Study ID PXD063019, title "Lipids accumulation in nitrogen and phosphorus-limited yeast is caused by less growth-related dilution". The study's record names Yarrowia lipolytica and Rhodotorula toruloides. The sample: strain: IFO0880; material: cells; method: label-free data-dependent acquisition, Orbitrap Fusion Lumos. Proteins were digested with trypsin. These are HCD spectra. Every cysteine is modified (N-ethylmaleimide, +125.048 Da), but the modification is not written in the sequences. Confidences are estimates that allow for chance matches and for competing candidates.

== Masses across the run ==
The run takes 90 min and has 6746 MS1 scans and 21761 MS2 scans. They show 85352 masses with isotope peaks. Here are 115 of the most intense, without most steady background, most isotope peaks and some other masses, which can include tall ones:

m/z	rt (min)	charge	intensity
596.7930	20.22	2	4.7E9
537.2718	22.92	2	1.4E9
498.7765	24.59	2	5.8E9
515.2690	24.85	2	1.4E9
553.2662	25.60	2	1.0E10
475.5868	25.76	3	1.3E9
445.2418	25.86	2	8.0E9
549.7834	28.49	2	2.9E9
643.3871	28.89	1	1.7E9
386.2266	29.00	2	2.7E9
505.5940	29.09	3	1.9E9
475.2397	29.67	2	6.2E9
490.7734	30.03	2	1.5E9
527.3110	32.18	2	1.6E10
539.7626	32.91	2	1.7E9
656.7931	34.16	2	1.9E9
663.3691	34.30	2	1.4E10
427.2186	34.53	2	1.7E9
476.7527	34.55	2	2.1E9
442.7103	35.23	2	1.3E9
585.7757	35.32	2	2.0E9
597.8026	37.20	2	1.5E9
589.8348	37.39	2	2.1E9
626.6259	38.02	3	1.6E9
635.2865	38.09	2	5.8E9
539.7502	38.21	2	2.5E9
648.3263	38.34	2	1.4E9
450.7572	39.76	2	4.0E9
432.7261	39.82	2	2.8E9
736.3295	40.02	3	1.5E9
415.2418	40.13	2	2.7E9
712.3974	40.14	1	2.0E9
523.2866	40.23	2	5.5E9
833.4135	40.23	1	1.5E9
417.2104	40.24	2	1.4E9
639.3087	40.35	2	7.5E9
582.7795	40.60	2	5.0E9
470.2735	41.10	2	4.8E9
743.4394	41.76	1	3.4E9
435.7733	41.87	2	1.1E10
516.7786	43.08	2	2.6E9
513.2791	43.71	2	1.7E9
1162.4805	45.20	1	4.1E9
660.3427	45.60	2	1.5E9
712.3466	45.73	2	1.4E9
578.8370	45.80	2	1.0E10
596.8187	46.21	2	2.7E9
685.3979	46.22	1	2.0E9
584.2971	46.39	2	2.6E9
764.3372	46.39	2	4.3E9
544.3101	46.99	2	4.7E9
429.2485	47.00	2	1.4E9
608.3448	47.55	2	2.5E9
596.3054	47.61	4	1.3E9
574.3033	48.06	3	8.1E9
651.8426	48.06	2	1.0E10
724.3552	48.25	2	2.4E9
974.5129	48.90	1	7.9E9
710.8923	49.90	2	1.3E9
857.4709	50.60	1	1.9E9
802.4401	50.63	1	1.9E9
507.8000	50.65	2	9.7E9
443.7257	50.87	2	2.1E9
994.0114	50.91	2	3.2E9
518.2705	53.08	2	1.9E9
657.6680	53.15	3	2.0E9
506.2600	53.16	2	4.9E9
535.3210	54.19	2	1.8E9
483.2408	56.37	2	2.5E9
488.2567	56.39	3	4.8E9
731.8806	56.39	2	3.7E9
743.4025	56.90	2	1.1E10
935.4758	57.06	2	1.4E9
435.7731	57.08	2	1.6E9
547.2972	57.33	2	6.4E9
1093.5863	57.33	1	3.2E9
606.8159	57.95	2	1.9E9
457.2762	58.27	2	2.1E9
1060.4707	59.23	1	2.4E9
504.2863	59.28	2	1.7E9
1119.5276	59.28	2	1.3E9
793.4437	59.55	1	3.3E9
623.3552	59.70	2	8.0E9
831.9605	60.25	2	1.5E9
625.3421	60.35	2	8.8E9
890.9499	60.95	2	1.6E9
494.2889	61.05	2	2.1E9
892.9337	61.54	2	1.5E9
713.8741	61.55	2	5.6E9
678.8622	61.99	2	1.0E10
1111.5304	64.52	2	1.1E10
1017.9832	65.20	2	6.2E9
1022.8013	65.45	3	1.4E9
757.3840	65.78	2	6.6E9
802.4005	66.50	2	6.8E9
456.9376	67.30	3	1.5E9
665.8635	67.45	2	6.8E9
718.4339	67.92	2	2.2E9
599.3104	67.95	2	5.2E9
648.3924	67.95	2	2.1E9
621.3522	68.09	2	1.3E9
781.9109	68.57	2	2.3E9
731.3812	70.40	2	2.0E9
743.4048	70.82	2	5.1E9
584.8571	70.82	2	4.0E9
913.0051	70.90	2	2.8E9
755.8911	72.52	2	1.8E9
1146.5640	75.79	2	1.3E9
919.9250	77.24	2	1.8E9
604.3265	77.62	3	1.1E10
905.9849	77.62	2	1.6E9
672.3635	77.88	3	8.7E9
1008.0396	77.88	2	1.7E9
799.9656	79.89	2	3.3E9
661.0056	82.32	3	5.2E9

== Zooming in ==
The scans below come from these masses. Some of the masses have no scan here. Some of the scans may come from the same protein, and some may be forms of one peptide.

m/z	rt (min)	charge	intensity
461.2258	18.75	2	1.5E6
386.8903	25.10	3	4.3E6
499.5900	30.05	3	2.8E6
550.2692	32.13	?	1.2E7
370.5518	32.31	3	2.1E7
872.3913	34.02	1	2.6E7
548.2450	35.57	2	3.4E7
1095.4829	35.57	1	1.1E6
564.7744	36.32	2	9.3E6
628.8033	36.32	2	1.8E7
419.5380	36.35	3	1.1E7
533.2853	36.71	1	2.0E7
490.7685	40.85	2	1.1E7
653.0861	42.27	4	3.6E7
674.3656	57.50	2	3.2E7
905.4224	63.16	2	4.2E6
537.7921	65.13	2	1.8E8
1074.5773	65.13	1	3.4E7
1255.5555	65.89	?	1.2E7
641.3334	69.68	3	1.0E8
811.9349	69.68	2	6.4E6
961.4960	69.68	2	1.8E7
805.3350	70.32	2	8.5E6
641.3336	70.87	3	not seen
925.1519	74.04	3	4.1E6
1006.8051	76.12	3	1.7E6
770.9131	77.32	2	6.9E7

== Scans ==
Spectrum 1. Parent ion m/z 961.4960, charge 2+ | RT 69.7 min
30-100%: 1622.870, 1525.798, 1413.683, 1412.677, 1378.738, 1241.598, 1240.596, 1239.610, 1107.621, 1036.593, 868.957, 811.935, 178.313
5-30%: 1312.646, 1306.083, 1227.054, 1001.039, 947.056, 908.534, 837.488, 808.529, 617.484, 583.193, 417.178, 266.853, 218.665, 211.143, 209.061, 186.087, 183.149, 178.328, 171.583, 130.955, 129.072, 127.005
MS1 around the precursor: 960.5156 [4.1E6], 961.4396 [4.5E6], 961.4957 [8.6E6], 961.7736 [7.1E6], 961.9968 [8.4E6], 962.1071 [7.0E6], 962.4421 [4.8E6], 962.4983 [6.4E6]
Best match: NANPFGDVAQADVHLVVR
Assignment confidence: probable
Interpreted peaks: {"y7": 837.488, "y8": 908.534, "y9": 1036.593, "y10": 1107.621, "y13": 1378.738, "y14": 1525.798, "y15": 1622.870, "y15²⁺": 811.935, "y16²⁺": 868.957, "b2": 186.087, "internal PFGD": 417.178}

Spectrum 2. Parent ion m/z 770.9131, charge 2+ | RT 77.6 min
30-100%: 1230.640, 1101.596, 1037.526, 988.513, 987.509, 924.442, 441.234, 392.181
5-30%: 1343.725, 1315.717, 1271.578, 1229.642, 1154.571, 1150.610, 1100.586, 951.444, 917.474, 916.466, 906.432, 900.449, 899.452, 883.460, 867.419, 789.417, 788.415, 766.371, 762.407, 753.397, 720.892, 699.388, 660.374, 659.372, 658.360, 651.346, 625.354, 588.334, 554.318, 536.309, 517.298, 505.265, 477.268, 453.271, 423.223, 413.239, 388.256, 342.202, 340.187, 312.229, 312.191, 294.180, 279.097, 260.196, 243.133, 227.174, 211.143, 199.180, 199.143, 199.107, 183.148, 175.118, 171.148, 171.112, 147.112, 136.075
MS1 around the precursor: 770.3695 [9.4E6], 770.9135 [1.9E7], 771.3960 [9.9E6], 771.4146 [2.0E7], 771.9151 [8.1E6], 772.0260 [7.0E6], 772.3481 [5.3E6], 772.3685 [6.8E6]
Best match: TPLELAQEAAEQLK
Assignment confidence: secure
Interpreted peaks: {"y1": 147.112, "y2": 260.196, "y3": 388.256, "y4": 517.298, "y5": 588.334, "y6": 659.372, "y7": 788.415, "y8": 916.466, "y9": 987.509, "y10": 1100.586, "y11": 1229.642, "b2": 199.107, "b3": 312.191, "b4": 441.234, "b5": 554.318, "b6": 625.354, "y8-NH3": 899.452, "b3-H2O": 294.180, "b4-H2O": 423.223, "b5-H2O": 536.309, "a2": 171.112, "a4": 413.239, "parent-NH3²⁺": 762.407, "internal PLE": 340.187, "internal PLEL": 453.271, "y8-NH3 M+1": 900.449}

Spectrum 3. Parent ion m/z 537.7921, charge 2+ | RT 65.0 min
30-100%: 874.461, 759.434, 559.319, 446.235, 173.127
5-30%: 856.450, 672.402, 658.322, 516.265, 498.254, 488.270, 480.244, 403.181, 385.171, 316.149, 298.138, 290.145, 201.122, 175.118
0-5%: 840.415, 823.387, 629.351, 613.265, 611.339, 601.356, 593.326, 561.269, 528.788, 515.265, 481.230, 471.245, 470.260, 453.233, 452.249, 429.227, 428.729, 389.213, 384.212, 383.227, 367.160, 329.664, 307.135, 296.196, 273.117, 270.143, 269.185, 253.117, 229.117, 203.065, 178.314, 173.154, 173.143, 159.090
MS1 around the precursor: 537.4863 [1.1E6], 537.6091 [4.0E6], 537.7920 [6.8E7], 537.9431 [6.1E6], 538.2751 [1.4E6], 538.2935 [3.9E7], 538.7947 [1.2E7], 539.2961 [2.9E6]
Best match: SLDSLLGVDR
Assignment confidence: secure
Interpreted peaks: {"y1": 175.118, "y2": 290.145, "y3": 389.213, "y4": 446.235, "y5": 559.319, "y6": 672.402, "y7": 759.434, "y8": 874.461, "b2": 201.122, "b3": 316.149, "b4": 403.181, "b5": 516.265, "b6": 629.351, "y2-NH3": 273.117, "y8-H2O": 856.450, "y8-H2O²⁺": 428.729, "b3-H2O": 298.138, "b4-H2O": 385.171, "b5-H2O": 498.254, "b6-H2O": 611.339, "a2": 173.127, "a5": 488.270, "a6": 601.356, "parent-H2O²⁺": 528.788, "internal DS": 203.065, "internal LD": 229.117}

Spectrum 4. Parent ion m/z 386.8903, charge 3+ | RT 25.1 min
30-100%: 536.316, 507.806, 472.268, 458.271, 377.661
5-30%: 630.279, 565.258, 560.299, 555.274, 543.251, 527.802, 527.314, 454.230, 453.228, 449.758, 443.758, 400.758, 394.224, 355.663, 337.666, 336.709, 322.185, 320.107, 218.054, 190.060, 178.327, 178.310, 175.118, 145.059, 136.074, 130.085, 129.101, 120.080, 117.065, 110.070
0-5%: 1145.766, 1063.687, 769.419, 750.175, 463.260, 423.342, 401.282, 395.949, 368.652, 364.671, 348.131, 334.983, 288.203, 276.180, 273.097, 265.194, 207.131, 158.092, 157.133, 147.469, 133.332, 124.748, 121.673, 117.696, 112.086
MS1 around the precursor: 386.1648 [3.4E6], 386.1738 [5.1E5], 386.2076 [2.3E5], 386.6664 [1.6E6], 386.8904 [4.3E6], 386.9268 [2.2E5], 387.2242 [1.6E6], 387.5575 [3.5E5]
Best match: SGVDRDLLRK
Assignment confidence: probable
Interpreted peaks: {"y4²⁺": 265.194, "y6²⁺": 400.758, "y7²⁺": 458.271, "y8²⁺": 507.806, "y9²⁺": 536.316, "b2": 145.059, "b6": 630.279, "y1-H2O": 129.101, "y1-NH3": 130.085, "y7-NH3²⁺": 449.758, "y9-H2O²⁺": 527.314, "y9-NH3²⁺": 527.802, "a2": 117.065, "immonium R-NH3": 112.086}

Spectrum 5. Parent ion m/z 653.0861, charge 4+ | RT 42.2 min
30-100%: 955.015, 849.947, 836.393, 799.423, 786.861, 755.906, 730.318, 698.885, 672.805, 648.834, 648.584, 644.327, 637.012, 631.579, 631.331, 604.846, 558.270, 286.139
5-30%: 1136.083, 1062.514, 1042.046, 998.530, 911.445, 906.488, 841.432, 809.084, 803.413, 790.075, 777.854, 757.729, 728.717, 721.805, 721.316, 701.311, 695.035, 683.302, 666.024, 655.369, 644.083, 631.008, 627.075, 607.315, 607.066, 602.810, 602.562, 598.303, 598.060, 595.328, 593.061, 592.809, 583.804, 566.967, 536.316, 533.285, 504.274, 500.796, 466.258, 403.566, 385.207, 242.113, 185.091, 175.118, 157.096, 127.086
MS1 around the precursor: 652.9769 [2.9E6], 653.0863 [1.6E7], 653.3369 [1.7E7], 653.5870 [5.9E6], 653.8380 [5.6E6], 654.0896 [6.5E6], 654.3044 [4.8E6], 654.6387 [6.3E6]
Best match: SPGPSTSSPLTSNSTHASSLVRPSVR
Assignment confidence: secure
Interpreted peaks: {"y1": 175.118, "y9²⁺": 500.796, "y10²⁺": 536.316, "y11²⁺": 604.846, "y11³⁺": 403.566, "y12²⁺": 655.369, "y13²⁺": 698.885, "y13³⁺": 466.258, "y14²⁺": 755.906, "y14³⁺": 504.274, "y15²⁺": 799.423, "y15³⁺": 533.285, "y16²⁺": 849.947, "y16³⁺": 566.967, "y17²⁺": 906.488, "y18²⁺": 955.015, "y18³⁺": 637.012, "y19²⁺": 998.530, "y19³⁺": 666.024, "y20²⁺": 1042.046, "y20³⁺": 695.035, "y21³⁺": 728.717, "y22²⁺": 1136.083, "y22³⁺": 757.729, "y23³⁺": 790.075, "y23⁴⁺": 592.809, "y24³⁺": 809.084, "y24⁴⁺": 607.066, "y25³⁺": 841.432, "y25⁴⁺": 631.331, "b2": 185.091, "b3": 242.113, "b8": 701.311, "b10": 911.445, "b8-H2O": 683.302, "a2": 157.096, "parent-H2O⁴⁺": 648.584, "parent-NH3⁴⁺": 648.834, "internal PST": 286.139, "internal SSPL": 385.207, "y23⁴⁺ M+1": 593.061, "y24⁴⁺ M+1": 607.315, "y25⁴⁺ M+1": 631.579}

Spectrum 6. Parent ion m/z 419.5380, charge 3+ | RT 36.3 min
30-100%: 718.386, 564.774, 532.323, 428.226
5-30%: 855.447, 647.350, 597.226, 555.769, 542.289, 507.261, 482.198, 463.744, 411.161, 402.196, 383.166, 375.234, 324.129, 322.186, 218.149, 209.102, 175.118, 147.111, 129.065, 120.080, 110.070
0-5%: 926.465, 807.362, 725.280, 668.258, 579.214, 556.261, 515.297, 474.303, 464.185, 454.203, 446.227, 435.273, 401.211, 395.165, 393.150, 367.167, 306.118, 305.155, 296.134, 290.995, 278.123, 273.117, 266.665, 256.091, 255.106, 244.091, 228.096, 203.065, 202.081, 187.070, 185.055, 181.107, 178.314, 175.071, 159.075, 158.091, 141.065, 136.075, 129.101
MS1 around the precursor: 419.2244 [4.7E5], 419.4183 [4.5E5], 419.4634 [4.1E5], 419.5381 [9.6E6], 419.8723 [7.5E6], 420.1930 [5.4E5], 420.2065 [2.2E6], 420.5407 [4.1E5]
Best match: GADSAHADPLFR
Assignment confidence: secure
Interpreted peaks: {"y1": 175.118, "y2": 322.186, "y3": 435.273, "y4": 532.323, "y4²⁺": 266.665, "y5": 647.350, "y6": 718.386, "y7": 855.447, "y7²⁺": 428.226, "y8²⁺": 463.744, "y9²⁺": 507.261, "y10²⁺": 564.774, "b2": 129.065, "b3": 244.091, "b8": 725.280, "y1-NH3": 158.091, "y4-NH3": 515.297, "y10-H2O²⁺": 555.769, "y10-NH3²⁺": 556.261, "internal SA-H2O": 141.065, "internal SA": 159.075, "internal DS-CO": 175.071, "internal AH-CO": 181.107, "internal DS-H2O": 185.055, "internal AD": 187.070, "internal DS": 203.065, "internal AH": 209.102, "internal SAH-H2O": 278.123, "internal SAH": 296.134, "internal HAD": 324.129, "internal AHAD": 395.165, "internal DSAH": 411.161, "immonium H": 110.070, "immonium F": 120.080}

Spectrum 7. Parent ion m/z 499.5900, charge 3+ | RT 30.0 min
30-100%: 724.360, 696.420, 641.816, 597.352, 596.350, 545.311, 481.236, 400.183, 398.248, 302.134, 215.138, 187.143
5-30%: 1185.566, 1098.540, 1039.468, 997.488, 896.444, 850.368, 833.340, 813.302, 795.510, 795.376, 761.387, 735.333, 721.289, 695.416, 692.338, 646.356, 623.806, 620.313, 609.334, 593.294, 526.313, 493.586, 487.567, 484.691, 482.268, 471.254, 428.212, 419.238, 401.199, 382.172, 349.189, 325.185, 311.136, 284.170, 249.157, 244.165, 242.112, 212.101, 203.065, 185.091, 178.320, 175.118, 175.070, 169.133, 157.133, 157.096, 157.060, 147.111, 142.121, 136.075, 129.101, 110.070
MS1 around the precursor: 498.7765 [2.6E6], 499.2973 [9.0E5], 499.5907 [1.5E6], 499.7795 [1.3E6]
Best match: ITPSTTTADDLHPK
Assignment confidence: secure
Interpreted peaks: {"y1": 147.111, "y2": 244.165, "y5": 609.334, "y6": 724.360, "y8": 896.444, "y9": 997.488, "y10": 1098.540, "y11": 1185.566, "y11²⁺": 593.294, "y12²⁺": 641.816, "y12³⁺": 428.212, "y13²⁺": 692.338, "b2": 215.138, "y1-H2O": 129.101, "a2": 187.143, "parent-H2O³⁺": 493.586, "immonium H": 110.070}
Likely interfering peptide: SDVVAQIHK, 2+, precursor 498.78. Ions: b2 203.065, y2 284.170, b3 302.134, b4 401.199, y5 596.350, y6 695.416

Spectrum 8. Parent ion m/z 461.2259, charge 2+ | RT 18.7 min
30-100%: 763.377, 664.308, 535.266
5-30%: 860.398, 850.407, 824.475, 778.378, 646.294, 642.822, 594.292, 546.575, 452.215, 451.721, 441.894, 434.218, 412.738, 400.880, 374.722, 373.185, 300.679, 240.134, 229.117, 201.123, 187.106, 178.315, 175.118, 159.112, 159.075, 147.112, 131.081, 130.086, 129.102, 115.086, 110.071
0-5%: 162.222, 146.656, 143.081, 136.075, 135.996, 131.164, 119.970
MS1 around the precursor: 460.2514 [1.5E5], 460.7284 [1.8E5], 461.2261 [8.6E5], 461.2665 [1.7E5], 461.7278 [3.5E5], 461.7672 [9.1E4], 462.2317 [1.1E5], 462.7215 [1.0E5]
Best match: ASVETMQR
Assignment confidence: secure
Interpreted peaks: {"y1": 175.118, "y3": 434.218, "y4": 535.266, "y5": 664.308, "y6": 763.377, "y7": 850.407, "b2": 159.075, "y5-H2O": 646.294, "y6-H2O²⁺": 373.185, "b3-H2O": 240.134, "a2": 131.081, "parent-H2O²⁺": 452.215, "internal SV-CO": 159.112, "internal SV": 187.106, "internal VE-CO": 201.123, "internal VE": 229.117}

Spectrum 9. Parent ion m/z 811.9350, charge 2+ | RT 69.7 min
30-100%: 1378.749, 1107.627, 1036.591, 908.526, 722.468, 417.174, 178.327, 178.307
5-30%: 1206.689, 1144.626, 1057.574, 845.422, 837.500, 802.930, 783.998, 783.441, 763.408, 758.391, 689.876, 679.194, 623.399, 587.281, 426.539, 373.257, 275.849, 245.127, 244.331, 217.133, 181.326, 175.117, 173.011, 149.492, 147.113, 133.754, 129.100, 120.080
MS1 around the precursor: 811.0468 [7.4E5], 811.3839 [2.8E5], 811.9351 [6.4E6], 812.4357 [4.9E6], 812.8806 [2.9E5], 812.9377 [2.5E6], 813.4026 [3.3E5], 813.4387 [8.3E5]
Against scan 1, this peptide measures about 299.12 Da lighter. The two peak together, so the shorter may have broken off the longer in the ion source. Recurring here: scan 1's y7, y8, y9, y10 and y13.
Best match: PFGDVAQADVHLVVR
Assignment confidence: secure
Interpreted peaks: {"y1": 175.117, "y3": 373.257, "y5": 623.399, "y6": 722.468, "y7": 837.500, "y8": 908.526, "y9": 1036.591, "y10": 1107.627, "y11": 1206.689, "y13": 1378.749, "y13²⁺": 689.876, "y14²⁺": 763.408, "b2": 245.127, "b4": 417.174, "b6": 587.281, "a2": 217.133, "parent-H2O²⁺": 802.930, "immonium F": 120.080}

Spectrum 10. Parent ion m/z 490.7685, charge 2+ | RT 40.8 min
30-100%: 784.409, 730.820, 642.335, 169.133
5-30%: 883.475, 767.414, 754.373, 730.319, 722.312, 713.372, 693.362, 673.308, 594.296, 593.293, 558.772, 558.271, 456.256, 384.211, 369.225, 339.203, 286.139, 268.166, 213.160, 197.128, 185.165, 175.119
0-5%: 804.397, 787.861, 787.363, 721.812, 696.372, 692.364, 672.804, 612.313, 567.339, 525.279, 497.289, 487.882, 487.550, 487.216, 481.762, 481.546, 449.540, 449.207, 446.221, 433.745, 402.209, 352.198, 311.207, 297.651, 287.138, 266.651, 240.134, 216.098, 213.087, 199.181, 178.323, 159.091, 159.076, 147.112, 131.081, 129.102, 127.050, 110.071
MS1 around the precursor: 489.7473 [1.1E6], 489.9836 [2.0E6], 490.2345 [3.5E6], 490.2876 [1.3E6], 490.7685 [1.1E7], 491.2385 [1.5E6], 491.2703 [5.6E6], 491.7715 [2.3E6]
Best match: PVAAWSPPR
Assignment confidence: secure
Interpreted peaks: {"y1": 175.119, "y3": 369.225, "y4": 456.256, "y5": 642.335, "y6": 713.372, "y7": 784.409, "y8": 883.475, "b2": 197.128, "b3": 268.166, "b4": 339.203, "b5": 525.279, "b6": 612.313, "y3-NH3": 352.198, "a2": 169.133, "a4": 311.207, "a5": 497.289, "parent-H2O²⁺": 481.762, "immonium W": 159.091}

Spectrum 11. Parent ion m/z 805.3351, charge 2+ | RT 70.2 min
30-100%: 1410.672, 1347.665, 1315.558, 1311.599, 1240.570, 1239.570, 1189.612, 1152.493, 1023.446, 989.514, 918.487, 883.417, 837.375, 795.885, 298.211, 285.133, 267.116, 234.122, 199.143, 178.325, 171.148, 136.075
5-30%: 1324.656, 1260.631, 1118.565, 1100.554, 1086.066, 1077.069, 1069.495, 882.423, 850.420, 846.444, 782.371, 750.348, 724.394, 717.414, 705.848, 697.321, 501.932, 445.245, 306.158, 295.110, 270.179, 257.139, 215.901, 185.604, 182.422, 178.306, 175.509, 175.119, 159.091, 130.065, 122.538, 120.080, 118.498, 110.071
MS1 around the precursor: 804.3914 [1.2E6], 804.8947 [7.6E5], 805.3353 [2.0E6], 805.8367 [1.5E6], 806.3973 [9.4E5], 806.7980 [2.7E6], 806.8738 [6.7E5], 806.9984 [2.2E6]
Best match: MYYEWSTDDLMR
Assignment confidence: secure
Interpreted peaks: {"y1": 175.119, "y2": 306.158, "y6": 750.348, "y7": 837.375, "y8": 1023.446, "y9": 1152.493, "y10": 1315.558, "b2": 295.110, "a2": 267.116, "immonium Y": 136.075, "immonium W": 159.091}

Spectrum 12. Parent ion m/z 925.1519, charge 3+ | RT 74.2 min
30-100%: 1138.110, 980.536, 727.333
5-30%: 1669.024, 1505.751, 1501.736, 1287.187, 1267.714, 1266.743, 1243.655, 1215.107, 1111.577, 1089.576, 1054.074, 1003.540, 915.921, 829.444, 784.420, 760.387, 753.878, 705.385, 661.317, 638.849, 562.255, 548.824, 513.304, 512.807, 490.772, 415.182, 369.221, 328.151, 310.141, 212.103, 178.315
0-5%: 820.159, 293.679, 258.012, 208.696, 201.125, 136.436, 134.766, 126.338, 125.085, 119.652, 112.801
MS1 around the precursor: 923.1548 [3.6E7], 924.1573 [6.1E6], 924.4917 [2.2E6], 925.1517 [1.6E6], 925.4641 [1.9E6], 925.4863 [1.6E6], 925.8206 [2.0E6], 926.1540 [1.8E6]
Best match: SLSPNPATPSRPSASLVMPVAAWSPPR
Assignment confidence: probable
Interpreted peaks: {"y3": 369.221, "y7": 784.420, "y9": 980.536, "y9²⁺": 490.772, "y10": 1111.577, "y19²⁺": 1003.540, "y20²⁺": 1054.074, "y21²⁺": 1089.576, "y22²⁺": 1138.110, "y24²⁺": 1243.655, "y24³⁺": 829.444, "y25²⁺": 1287.187, "b2": 201.125}

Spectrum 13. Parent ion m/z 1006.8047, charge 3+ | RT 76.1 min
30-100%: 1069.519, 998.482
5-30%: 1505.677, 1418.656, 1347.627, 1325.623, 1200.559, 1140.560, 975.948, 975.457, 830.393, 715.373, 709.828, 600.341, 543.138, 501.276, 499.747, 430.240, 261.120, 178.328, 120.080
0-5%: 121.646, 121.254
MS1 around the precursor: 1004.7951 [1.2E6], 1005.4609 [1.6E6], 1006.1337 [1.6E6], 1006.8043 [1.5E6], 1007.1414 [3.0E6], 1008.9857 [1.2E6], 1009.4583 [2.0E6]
Best match: EGTDSVLHDVFFASTSGQAAPADDVAPSAR
Assignment confidence: probable
Interpreted peaks: {"y4": 430.240, "y5": 501.276, "y6": 600.341, "y7": 715.373, "y8": 830.393, "y10": 998.482, "y10²⁺": 499.747, "y11": 1069.519, "y12": 1140.560, "y14": 1325.623, "b11": 1200.559, "b12": 1347.627, "b13": 1418.656, "b13²⁺": 709.828, "b14": 1505.677, "b19²⁺": 975.457, "immonium F": 120.080}

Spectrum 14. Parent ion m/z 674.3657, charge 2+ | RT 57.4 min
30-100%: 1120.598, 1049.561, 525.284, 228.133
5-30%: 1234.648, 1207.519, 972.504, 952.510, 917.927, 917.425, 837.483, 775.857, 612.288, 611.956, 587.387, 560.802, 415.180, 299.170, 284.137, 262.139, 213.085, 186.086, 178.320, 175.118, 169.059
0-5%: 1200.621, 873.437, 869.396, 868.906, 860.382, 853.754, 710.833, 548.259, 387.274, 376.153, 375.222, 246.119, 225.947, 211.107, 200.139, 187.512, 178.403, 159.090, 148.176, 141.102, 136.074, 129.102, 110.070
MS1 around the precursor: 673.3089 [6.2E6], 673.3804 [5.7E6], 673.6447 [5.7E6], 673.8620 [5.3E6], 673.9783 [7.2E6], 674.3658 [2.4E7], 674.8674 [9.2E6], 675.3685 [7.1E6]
Best match: INAPDYSTVVLR
Assignment confidence: secure
Interpreted peaks: {"y1": 175.118, "y3": 387.274, "y5": 587.387, "y7": 837.483, "y8": 952.510, "y9": 1049.561, "y9²⁺": 525.284, "y10": 1120.598, "y10²⁺": 560.802, "y11": 1234.648, "b2": 228.133, "b3": 299.170, "b2-NH3": 211.107, "a2": 200.139, "internal NA": 186.086, "internal PD": 213.085, "internal PDY": 376.153, "immonium Y": 136.074}

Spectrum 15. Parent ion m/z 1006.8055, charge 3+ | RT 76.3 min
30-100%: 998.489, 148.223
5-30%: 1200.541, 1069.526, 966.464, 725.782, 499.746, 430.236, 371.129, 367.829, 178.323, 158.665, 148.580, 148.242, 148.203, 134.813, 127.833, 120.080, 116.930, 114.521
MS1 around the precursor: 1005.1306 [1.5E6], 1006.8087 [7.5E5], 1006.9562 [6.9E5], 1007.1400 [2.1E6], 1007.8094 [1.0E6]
The same precursor as scan 13 and at about the same time. Shared peaks include that scan's b11, y4, y10, y10²⁺ and y11.
Best match: EGTDSVLHDVFFASTSGQAAPADDVAPSAR
Assignment confidence: uncertain
Interpreted peaks: {"y4": 430.236, "y10": 998.489, "y10²⁺": 499.746, "y11": 1069.526, "b11": 1200.541, "immonium F": 120.080}

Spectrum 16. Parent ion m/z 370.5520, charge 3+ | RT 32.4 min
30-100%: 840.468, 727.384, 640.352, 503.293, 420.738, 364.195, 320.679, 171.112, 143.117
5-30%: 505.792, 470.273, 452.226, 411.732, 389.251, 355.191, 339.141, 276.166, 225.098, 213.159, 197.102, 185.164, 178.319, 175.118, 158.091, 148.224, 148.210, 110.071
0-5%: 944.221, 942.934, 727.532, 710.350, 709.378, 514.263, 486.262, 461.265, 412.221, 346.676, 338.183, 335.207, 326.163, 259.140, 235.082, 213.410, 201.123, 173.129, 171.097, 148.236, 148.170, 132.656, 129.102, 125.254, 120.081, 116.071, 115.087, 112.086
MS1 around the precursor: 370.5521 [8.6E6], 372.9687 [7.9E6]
Best match: VAVLSHNITR
Assignment confidence: secure
Interpreted peaks: {"y1": 175.118, "y2": 276.166, "y3": 389.251, "y4": 503.293, "y5": 640.352, "y5²⁺": 320.679, "y6": 727.384, "y6²⁺": 364.195, "y7": 840.468, "y7²⁺": 420.738, "y8²⁺": 470.273, "y9²⁺": 505.792, "b2": 171.112, "y1-NH3": 158.091, "y2-NH3": 259.140, "y4-NH3": 486.262, "y6-H2O": 709.378, "y6-NH3": 710.350, "y6-H2O²⁺": 355.191, "y7-H2O²⁺": 411.732, "y7-NH3²⁺": 412.221, "y8-H2O²⁺": 461.265, "a2": 143.117, "internal LS-CO": 173.129, "internal VL-CO": 185.164, "internal SH-CO": 197.102, "internal LS": 201.123, "internal VL": 213.159, "internal SH": 225.098, "internal LSH": 338.183, "internal SHN": 339.141, "internal LSHN": 452.226, "immonium H": 110.071, "immonium R-NH3": 112.086}

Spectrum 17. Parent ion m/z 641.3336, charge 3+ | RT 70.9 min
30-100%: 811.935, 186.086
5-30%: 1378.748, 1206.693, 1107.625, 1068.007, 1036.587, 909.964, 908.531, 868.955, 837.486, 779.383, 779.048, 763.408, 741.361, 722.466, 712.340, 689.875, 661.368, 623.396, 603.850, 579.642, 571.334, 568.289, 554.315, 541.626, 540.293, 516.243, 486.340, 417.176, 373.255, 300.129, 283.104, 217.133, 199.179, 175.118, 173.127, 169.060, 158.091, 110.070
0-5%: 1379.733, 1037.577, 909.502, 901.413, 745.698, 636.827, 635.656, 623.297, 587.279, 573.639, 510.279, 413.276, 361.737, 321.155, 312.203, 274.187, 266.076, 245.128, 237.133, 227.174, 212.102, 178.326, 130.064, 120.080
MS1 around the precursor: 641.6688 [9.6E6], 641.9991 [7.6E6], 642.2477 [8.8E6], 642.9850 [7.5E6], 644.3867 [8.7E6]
The same neutral mass as scan 1, in a different charge state. Shared peaks include that scan's b2, y7, y8, y9, y10, y13, y15²⁺ and y16²⁺.
Best match: NANPFGDVAQADVHLVVR
Assignment confidence: secure
Interpreted peaks: {"y1": 175.118, "y2": 274.187, "y3": 373.255, "y4": 486.340, "y5": 623.396, "y5²⁺": 312.203, "y6": 722.466, "y6²⁺": 361.737, "y7": 837.486, "y8": 908.531, "y9": 1036.587, "y10": 1107.625, "y10²⁺": 554.315, "y11": 1206.693, "y11²⁺": 603.850, "y12²⁺": 661.368, "y13": 1378.748, "y13²⁺": 689.875, "y14²⁺": 763.408, "y15²⁺": 811.935, "y15³⁺": 541.626, "y16²⁺": 868.955, "y16³⁺": 579.642, "b2": 186.086, "b3": 300.129, "y9-NH3²⁺": 510.279, "b2-NH3": 169.060, "b3-NH3": 283.104, "a2": 158.091, "parent-NH3³⁺": 635.656, "internal NP": 212.102, "internal PF-CO": 217.133, "internal VH": 237.133, "internal PF": 245.128, "internal PFGD": 417.176, "internal PFGDV": 516.243, "internal PFGDVA": 587.279, "immonium H": 110.070, "immonium F": 120.080}

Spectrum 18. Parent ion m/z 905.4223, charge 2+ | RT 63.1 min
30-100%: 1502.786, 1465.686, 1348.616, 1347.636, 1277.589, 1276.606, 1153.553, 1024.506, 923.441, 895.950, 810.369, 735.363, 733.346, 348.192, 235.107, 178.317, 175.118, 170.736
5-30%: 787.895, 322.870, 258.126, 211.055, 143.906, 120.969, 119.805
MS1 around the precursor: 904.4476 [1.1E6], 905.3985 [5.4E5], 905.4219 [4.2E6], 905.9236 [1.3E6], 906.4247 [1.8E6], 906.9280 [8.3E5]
Best match: AWSPTNETIFASASGDR
Assignment confidence: probable
Interpreted peaks: {"y1": 175.118, "y8": 810.369, "y9": 923.441, "y10": 1024.506, "y11": 1153.553, "y14": 1465.686, "y14²⁺": 733.346, "b2": 258.126}

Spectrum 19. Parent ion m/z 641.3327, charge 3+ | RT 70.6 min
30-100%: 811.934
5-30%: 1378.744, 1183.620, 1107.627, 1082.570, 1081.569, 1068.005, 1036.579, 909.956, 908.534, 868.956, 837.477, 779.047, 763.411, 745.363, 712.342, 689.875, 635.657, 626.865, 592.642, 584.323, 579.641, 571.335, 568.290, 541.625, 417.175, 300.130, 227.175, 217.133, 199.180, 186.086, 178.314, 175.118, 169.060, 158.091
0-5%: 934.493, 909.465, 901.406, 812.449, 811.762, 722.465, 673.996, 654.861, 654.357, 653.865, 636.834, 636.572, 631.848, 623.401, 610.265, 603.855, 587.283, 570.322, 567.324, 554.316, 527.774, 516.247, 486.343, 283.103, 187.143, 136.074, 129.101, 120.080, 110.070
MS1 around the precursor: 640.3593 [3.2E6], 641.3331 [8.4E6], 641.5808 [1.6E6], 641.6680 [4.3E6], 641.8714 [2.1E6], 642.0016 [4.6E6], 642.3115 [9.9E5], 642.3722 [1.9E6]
Same neutral mass as scan 1, at another charge. Recurring here: that scan's b2, y8, y9, y10, y13, y15²⁺ and y16²⁺.
Best match: NANPFGDVAQADVHLVVR
Assignment confidence: secure
Interpreted peaks: {"y1": 175.118, "y4": 486.343, "y5": 623.401, "y6": 722.465, "y8": 908.534, "y9": 1036.579, "y10": 1107.627, "y10²⁺": 554.316, "y11²⁺": 603.855, "y13": 1378.744, "y13²⁺": 689.875, "y14²⁺": 763.411, "y15²⁺": 811.934, "y15³⁺": 541.625, "y16²⁺": 868.956, "y16³⁺": 579.641, "b2": 186.086, "b3": 300.130, "b2-NH3": 169.060, "b3-NH3": 283.103, "a2": 158.091, "parent-NH3³⁺": 635.657, "internal PFGD": 417.175, "internal PFGDV": 516.247, "internal PFGDVA": 587.283, "immonium H": 110.070, "immonium F": 120.080}

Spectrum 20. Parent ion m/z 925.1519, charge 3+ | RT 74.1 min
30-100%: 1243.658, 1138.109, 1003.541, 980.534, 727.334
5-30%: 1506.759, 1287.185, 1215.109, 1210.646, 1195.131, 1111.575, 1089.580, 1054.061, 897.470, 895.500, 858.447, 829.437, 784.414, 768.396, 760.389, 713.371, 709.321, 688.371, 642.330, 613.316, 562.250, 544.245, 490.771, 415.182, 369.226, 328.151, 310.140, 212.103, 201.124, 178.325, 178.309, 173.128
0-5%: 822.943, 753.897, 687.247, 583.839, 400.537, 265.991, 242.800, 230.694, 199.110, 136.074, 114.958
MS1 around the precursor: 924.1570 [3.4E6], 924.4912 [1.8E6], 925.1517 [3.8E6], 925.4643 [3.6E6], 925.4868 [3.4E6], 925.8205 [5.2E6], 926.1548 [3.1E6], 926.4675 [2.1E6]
The same precursor as scan 12 and at about the same time. Shared peaks include scan 12's y10, y19²⁺, y20²⁺, y21²⁺, y22²⁺, y24²⁺, y24³⁺ and y25²⁺.
Best match: SLSPNPATPSRPSASLVMPVAAWSPPR
Assignment confidence: secure
Interpreted peaks: {"y3": 369.226, "y6": 713.371, "y7": 784.414, "y9": 980.534, "y9²⁺": 490.771, "y10": 1111.575, "y11": 1210.646, "y19²⁺": 1003.541, "y20²⁺": 1054.061, "y21²⁺": 1089.580, "y22²⁺": 1138.109, "y23²⁺": 1195.131, "y24²⁺": 1243.658, "y24³⁺": 829.437, "y25²⁺": 1287.185, "y25³⁺": 858.447, "b2": 201.124, "b8": 768.396, "b18²⁺": 897.470, "b17-H2O²⁺": 822.943, "a2": 173.128, "internal TP": 199.110, "internal PN": 212.103}

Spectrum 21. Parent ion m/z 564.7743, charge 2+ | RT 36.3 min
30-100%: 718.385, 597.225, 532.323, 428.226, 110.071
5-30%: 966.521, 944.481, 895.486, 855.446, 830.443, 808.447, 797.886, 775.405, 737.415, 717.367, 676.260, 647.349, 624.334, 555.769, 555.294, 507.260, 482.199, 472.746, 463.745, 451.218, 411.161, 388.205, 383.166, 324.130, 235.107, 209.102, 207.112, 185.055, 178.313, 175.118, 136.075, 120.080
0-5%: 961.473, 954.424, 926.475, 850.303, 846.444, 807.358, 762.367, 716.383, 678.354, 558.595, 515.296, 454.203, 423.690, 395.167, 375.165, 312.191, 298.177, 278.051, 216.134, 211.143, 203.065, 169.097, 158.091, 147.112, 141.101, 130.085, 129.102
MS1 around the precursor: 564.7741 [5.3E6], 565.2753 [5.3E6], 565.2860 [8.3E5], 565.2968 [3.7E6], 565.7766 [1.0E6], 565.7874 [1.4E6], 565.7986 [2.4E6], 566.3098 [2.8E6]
Compared with scan 6, this peptide measures about 128.06 Da lighter. Shared peaks include scan 6's y1, y4, y5, y6, y7, y7²⁺, y8²⁺ and y9²⁺. Shifted by that mass: that scan's b8 to 597.225 (b6 here).
Best match: DSAHADPLFR
Assignment confidence: secure
Interpreted peaks: {"y1": 175.118, "y4": 532.323, "y5": 647.349, "y6": 718.385, "y7": 855.446, "y7²⁺": 428.226, "y8": 926.475, "y8²⁺": 463.745, "y9²⁺": 507.260, "b2": 203.065, "b4": 411.161, "b5": 482.199, "b6": 597.225, "b8": 807.358, "b9": 954.424, "y1-NH3": 158.091, "y4-NH3": 515.296, "b2-H2O": 185.055, "b7-H2O": 676.260, "a4": 383.166, "a5": 454.203, "parent-H2O²⁺": 555.769, "internal AH": 209.102, "internal PL": 211.143, "internal HAD": 324.130, "internal AHAD": 395.167, "immonium H": 110.071, "immonium F": 120.080}

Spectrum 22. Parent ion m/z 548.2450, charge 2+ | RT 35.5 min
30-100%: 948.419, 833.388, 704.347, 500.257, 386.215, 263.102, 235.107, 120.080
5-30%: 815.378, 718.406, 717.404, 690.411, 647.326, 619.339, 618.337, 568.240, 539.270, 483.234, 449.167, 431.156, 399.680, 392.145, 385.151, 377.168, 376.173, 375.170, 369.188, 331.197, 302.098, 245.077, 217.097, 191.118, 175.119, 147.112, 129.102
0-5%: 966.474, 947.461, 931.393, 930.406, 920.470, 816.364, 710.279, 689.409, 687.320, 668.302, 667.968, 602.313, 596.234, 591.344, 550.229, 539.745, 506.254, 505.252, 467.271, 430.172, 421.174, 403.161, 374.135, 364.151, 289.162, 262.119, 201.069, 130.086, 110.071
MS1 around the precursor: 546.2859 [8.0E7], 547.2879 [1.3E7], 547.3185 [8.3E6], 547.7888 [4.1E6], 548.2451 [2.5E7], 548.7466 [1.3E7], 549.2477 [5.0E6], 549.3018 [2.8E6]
Best match: FDEGFNPNR
Assignment confidence: secure
Interpreted peaks: {"y1": 175.119, "y2": 289.162, "y3": 386.215, "y4": 500.257, "y5": 647.326, "y6": 704.347, "y7": 833.388, "y8": 948.419, "b2": 263.102, "b3": 392.145, "b4": 449.167, "b5": 596.234, "b6": 710.279, "y3-NH3": 369.188, "y4-NH3": 483.234, "y6-NH3": 687.320, "y7-H2O": 815.378, "y7-NH3": 816.364, "y8-H2O": 930.406, "y8-NH3": 931.393, "b3-H2O": 374.135, "b4-H2O": 431.156, "a2": 235.107, "a3": 364.151, "a4": 421.174, "a5": 568.240, "internal DE": 245.077, "internal FN": 262.119, "internal DEG": 302.098, "immonium F": 120.080}

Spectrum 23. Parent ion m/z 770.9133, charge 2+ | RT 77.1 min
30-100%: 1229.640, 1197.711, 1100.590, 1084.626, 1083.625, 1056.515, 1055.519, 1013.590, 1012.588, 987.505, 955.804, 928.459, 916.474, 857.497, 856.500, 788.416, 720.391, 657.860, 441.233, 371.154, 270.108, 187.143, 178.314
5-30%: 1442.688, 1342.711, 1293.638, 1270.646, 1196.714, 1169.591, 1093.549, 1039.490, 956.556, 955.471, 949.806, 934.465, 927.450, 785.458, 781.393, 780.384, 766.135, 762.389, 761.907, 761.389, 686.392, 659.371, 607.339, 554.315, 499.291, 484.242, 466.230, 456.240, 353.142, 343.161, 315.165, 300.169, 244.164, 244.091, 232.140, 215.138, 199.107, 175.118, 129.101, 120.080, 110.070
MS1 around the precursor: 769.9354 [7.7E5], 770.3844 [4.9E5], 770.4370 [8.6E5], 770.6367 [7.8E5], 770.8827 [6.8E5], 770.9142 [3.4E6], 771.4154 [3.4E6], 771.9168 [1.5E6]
The same precursor as scan 2 and at about the same time. Shared peaks include scan 2's b4, b5, y6, y7, y8, y9, y10 and y11.
Best match: TPLELAQEAAEQLK
Assignment confidence: secure
Interpreted peaks: {"y6": 659.371, "y7": 788.416, "y8": 916.474, "y9": 987.505, "y10": 1100.590, "y11": 1229.640, "y12": 1342.711, "y13²⁺": 720.391, "b2": 199.107, "b4": 441.233, "b5": 554.315, "y1-H2O": 129.101, "y4-H2O": 499.291, "b6-H2O": 607.339, "parent-H2O²⁺": 761.907, "parent-NH3²⁺": 762.389}

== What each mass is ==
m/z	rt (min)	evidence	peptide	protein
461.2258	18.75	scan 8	ASVETMQR	Cytoplasm protein (A0A511KMF0)
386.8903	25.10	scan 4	SGVDRDLLRK	RHTO0S02e12904g1_1 (A0A061AI75)
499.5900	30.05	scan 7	ITPSTTTADDLHPK	RHTO0S14e00386g1_1 (A0A061BB40)
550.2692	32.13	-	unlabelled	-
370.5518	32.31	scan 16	VAVLSHNITR	Cytoplasm protein (A0A511KMF0)
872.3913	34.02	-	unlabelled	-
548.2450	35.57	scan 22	FDEGFNPNR	RHTO0S02e12904g1_1 (A0A061AI75)
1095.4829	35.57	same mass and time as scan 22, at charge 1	FDEGFNPNR	RHTO0S02e12904g1_1 (A0A061AI75)
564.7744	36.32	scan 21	DSAHADPLFR	Cytoplasm protein (A0A511KMF0)
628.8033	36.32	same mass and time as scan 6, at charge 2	GADSAHADPLFR	Cytoplasm protein (A0A511KMF0)
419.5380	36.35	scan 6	GADSAHADPLFR	Cytoplasm protein (A0A511KMF0)
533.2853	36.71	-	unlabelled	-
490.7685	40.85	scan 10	PVAAWSPPR	Regulator of Vps4 activity in the MVB pathway-domain containing protein (A0A0K3C885)
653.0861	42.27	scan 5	SPGPSTSSPLTSNSTHASSLVRPSVR	a variant or close relative of Cytoplasm protein (A0A511KMF0)
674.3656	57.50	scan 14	INAPDYSTVVLR	a variant or close relative of Cytoplasm protein (A0A511KMF0)
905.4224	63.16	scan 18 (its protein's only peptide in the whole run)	AWSPTNETIFASASGDR	RHTO0S03e11672g1_1 (A0A061AM70) (rests on one peptide)
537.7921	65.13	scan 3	SLDSLLGVDR	Cytoplasm protein (A0A511KMF0)
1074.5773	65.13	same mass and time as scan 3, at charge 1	SLDSLLGVDR	Cytoplasm protein (A0A511KMF0)
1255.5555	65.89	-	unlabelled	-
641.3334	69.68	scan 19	NANPFGDVAQADVHLVVR	Cytoplasm protein (A0A511KMF0)
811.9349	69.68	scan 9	PFGDVAQADVHLVVR	Cytoplasm protein (A0A511KMF0)
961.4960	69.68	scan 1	NANPFGDVAQADVHLVVR	Cytoplasm protein (A0A511KMF0)
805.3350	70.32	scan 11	MYYEWSTDDLMR	Cytoplasm protein (A0A511KMF0)
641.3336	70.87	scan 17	NANPFGDVAQADVHLVVR	Cytoplasm protein (A0A511KMF0)
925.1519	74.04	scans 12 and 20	SLSPNPATPSRPSASLVMPVAAWSPPR	Regulator of Vps4 activity in the MVB pathway-domain containing protein (A0A0K3C885)
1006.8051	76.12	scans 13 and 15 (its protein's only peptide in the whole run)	EGTDSVLHDVFFASTSGQAAPADDVAPSAR	Proteophosphoglycan 5 (A0A0K3C4D8) (rests on one peptide)
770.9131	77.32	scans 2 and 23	TPLELAQEAAEQLK	RHTO0S02e12904g1_1 (A0A061AI75)

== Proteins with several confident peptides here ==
- Scans 1, 3, 5, 6, 8, 9, 11, 14, 16, 17, 19 and 21: 10 peptides of Cytoplasm protein (Rt10032_c15g5565, A0A511KMF0) or of its close relatives.
- Scans 2, 4, 22 and 23: 3 peptides of RHTO0S02e12904g1_1 (RHTO0S_02e12904g, A0A061AI75). These scans cover residues 373-382, 451-464 and 982-990 of its 1080 residues.
- Scans 10, 12 and 20: 2 peptides of Regulator of Vps4 activity in the MVB pathway-domain containing protein (FGENESH: predicted gene_1.673, A0A0K3C885). These scans cover residues 110-136 of its 409 residues.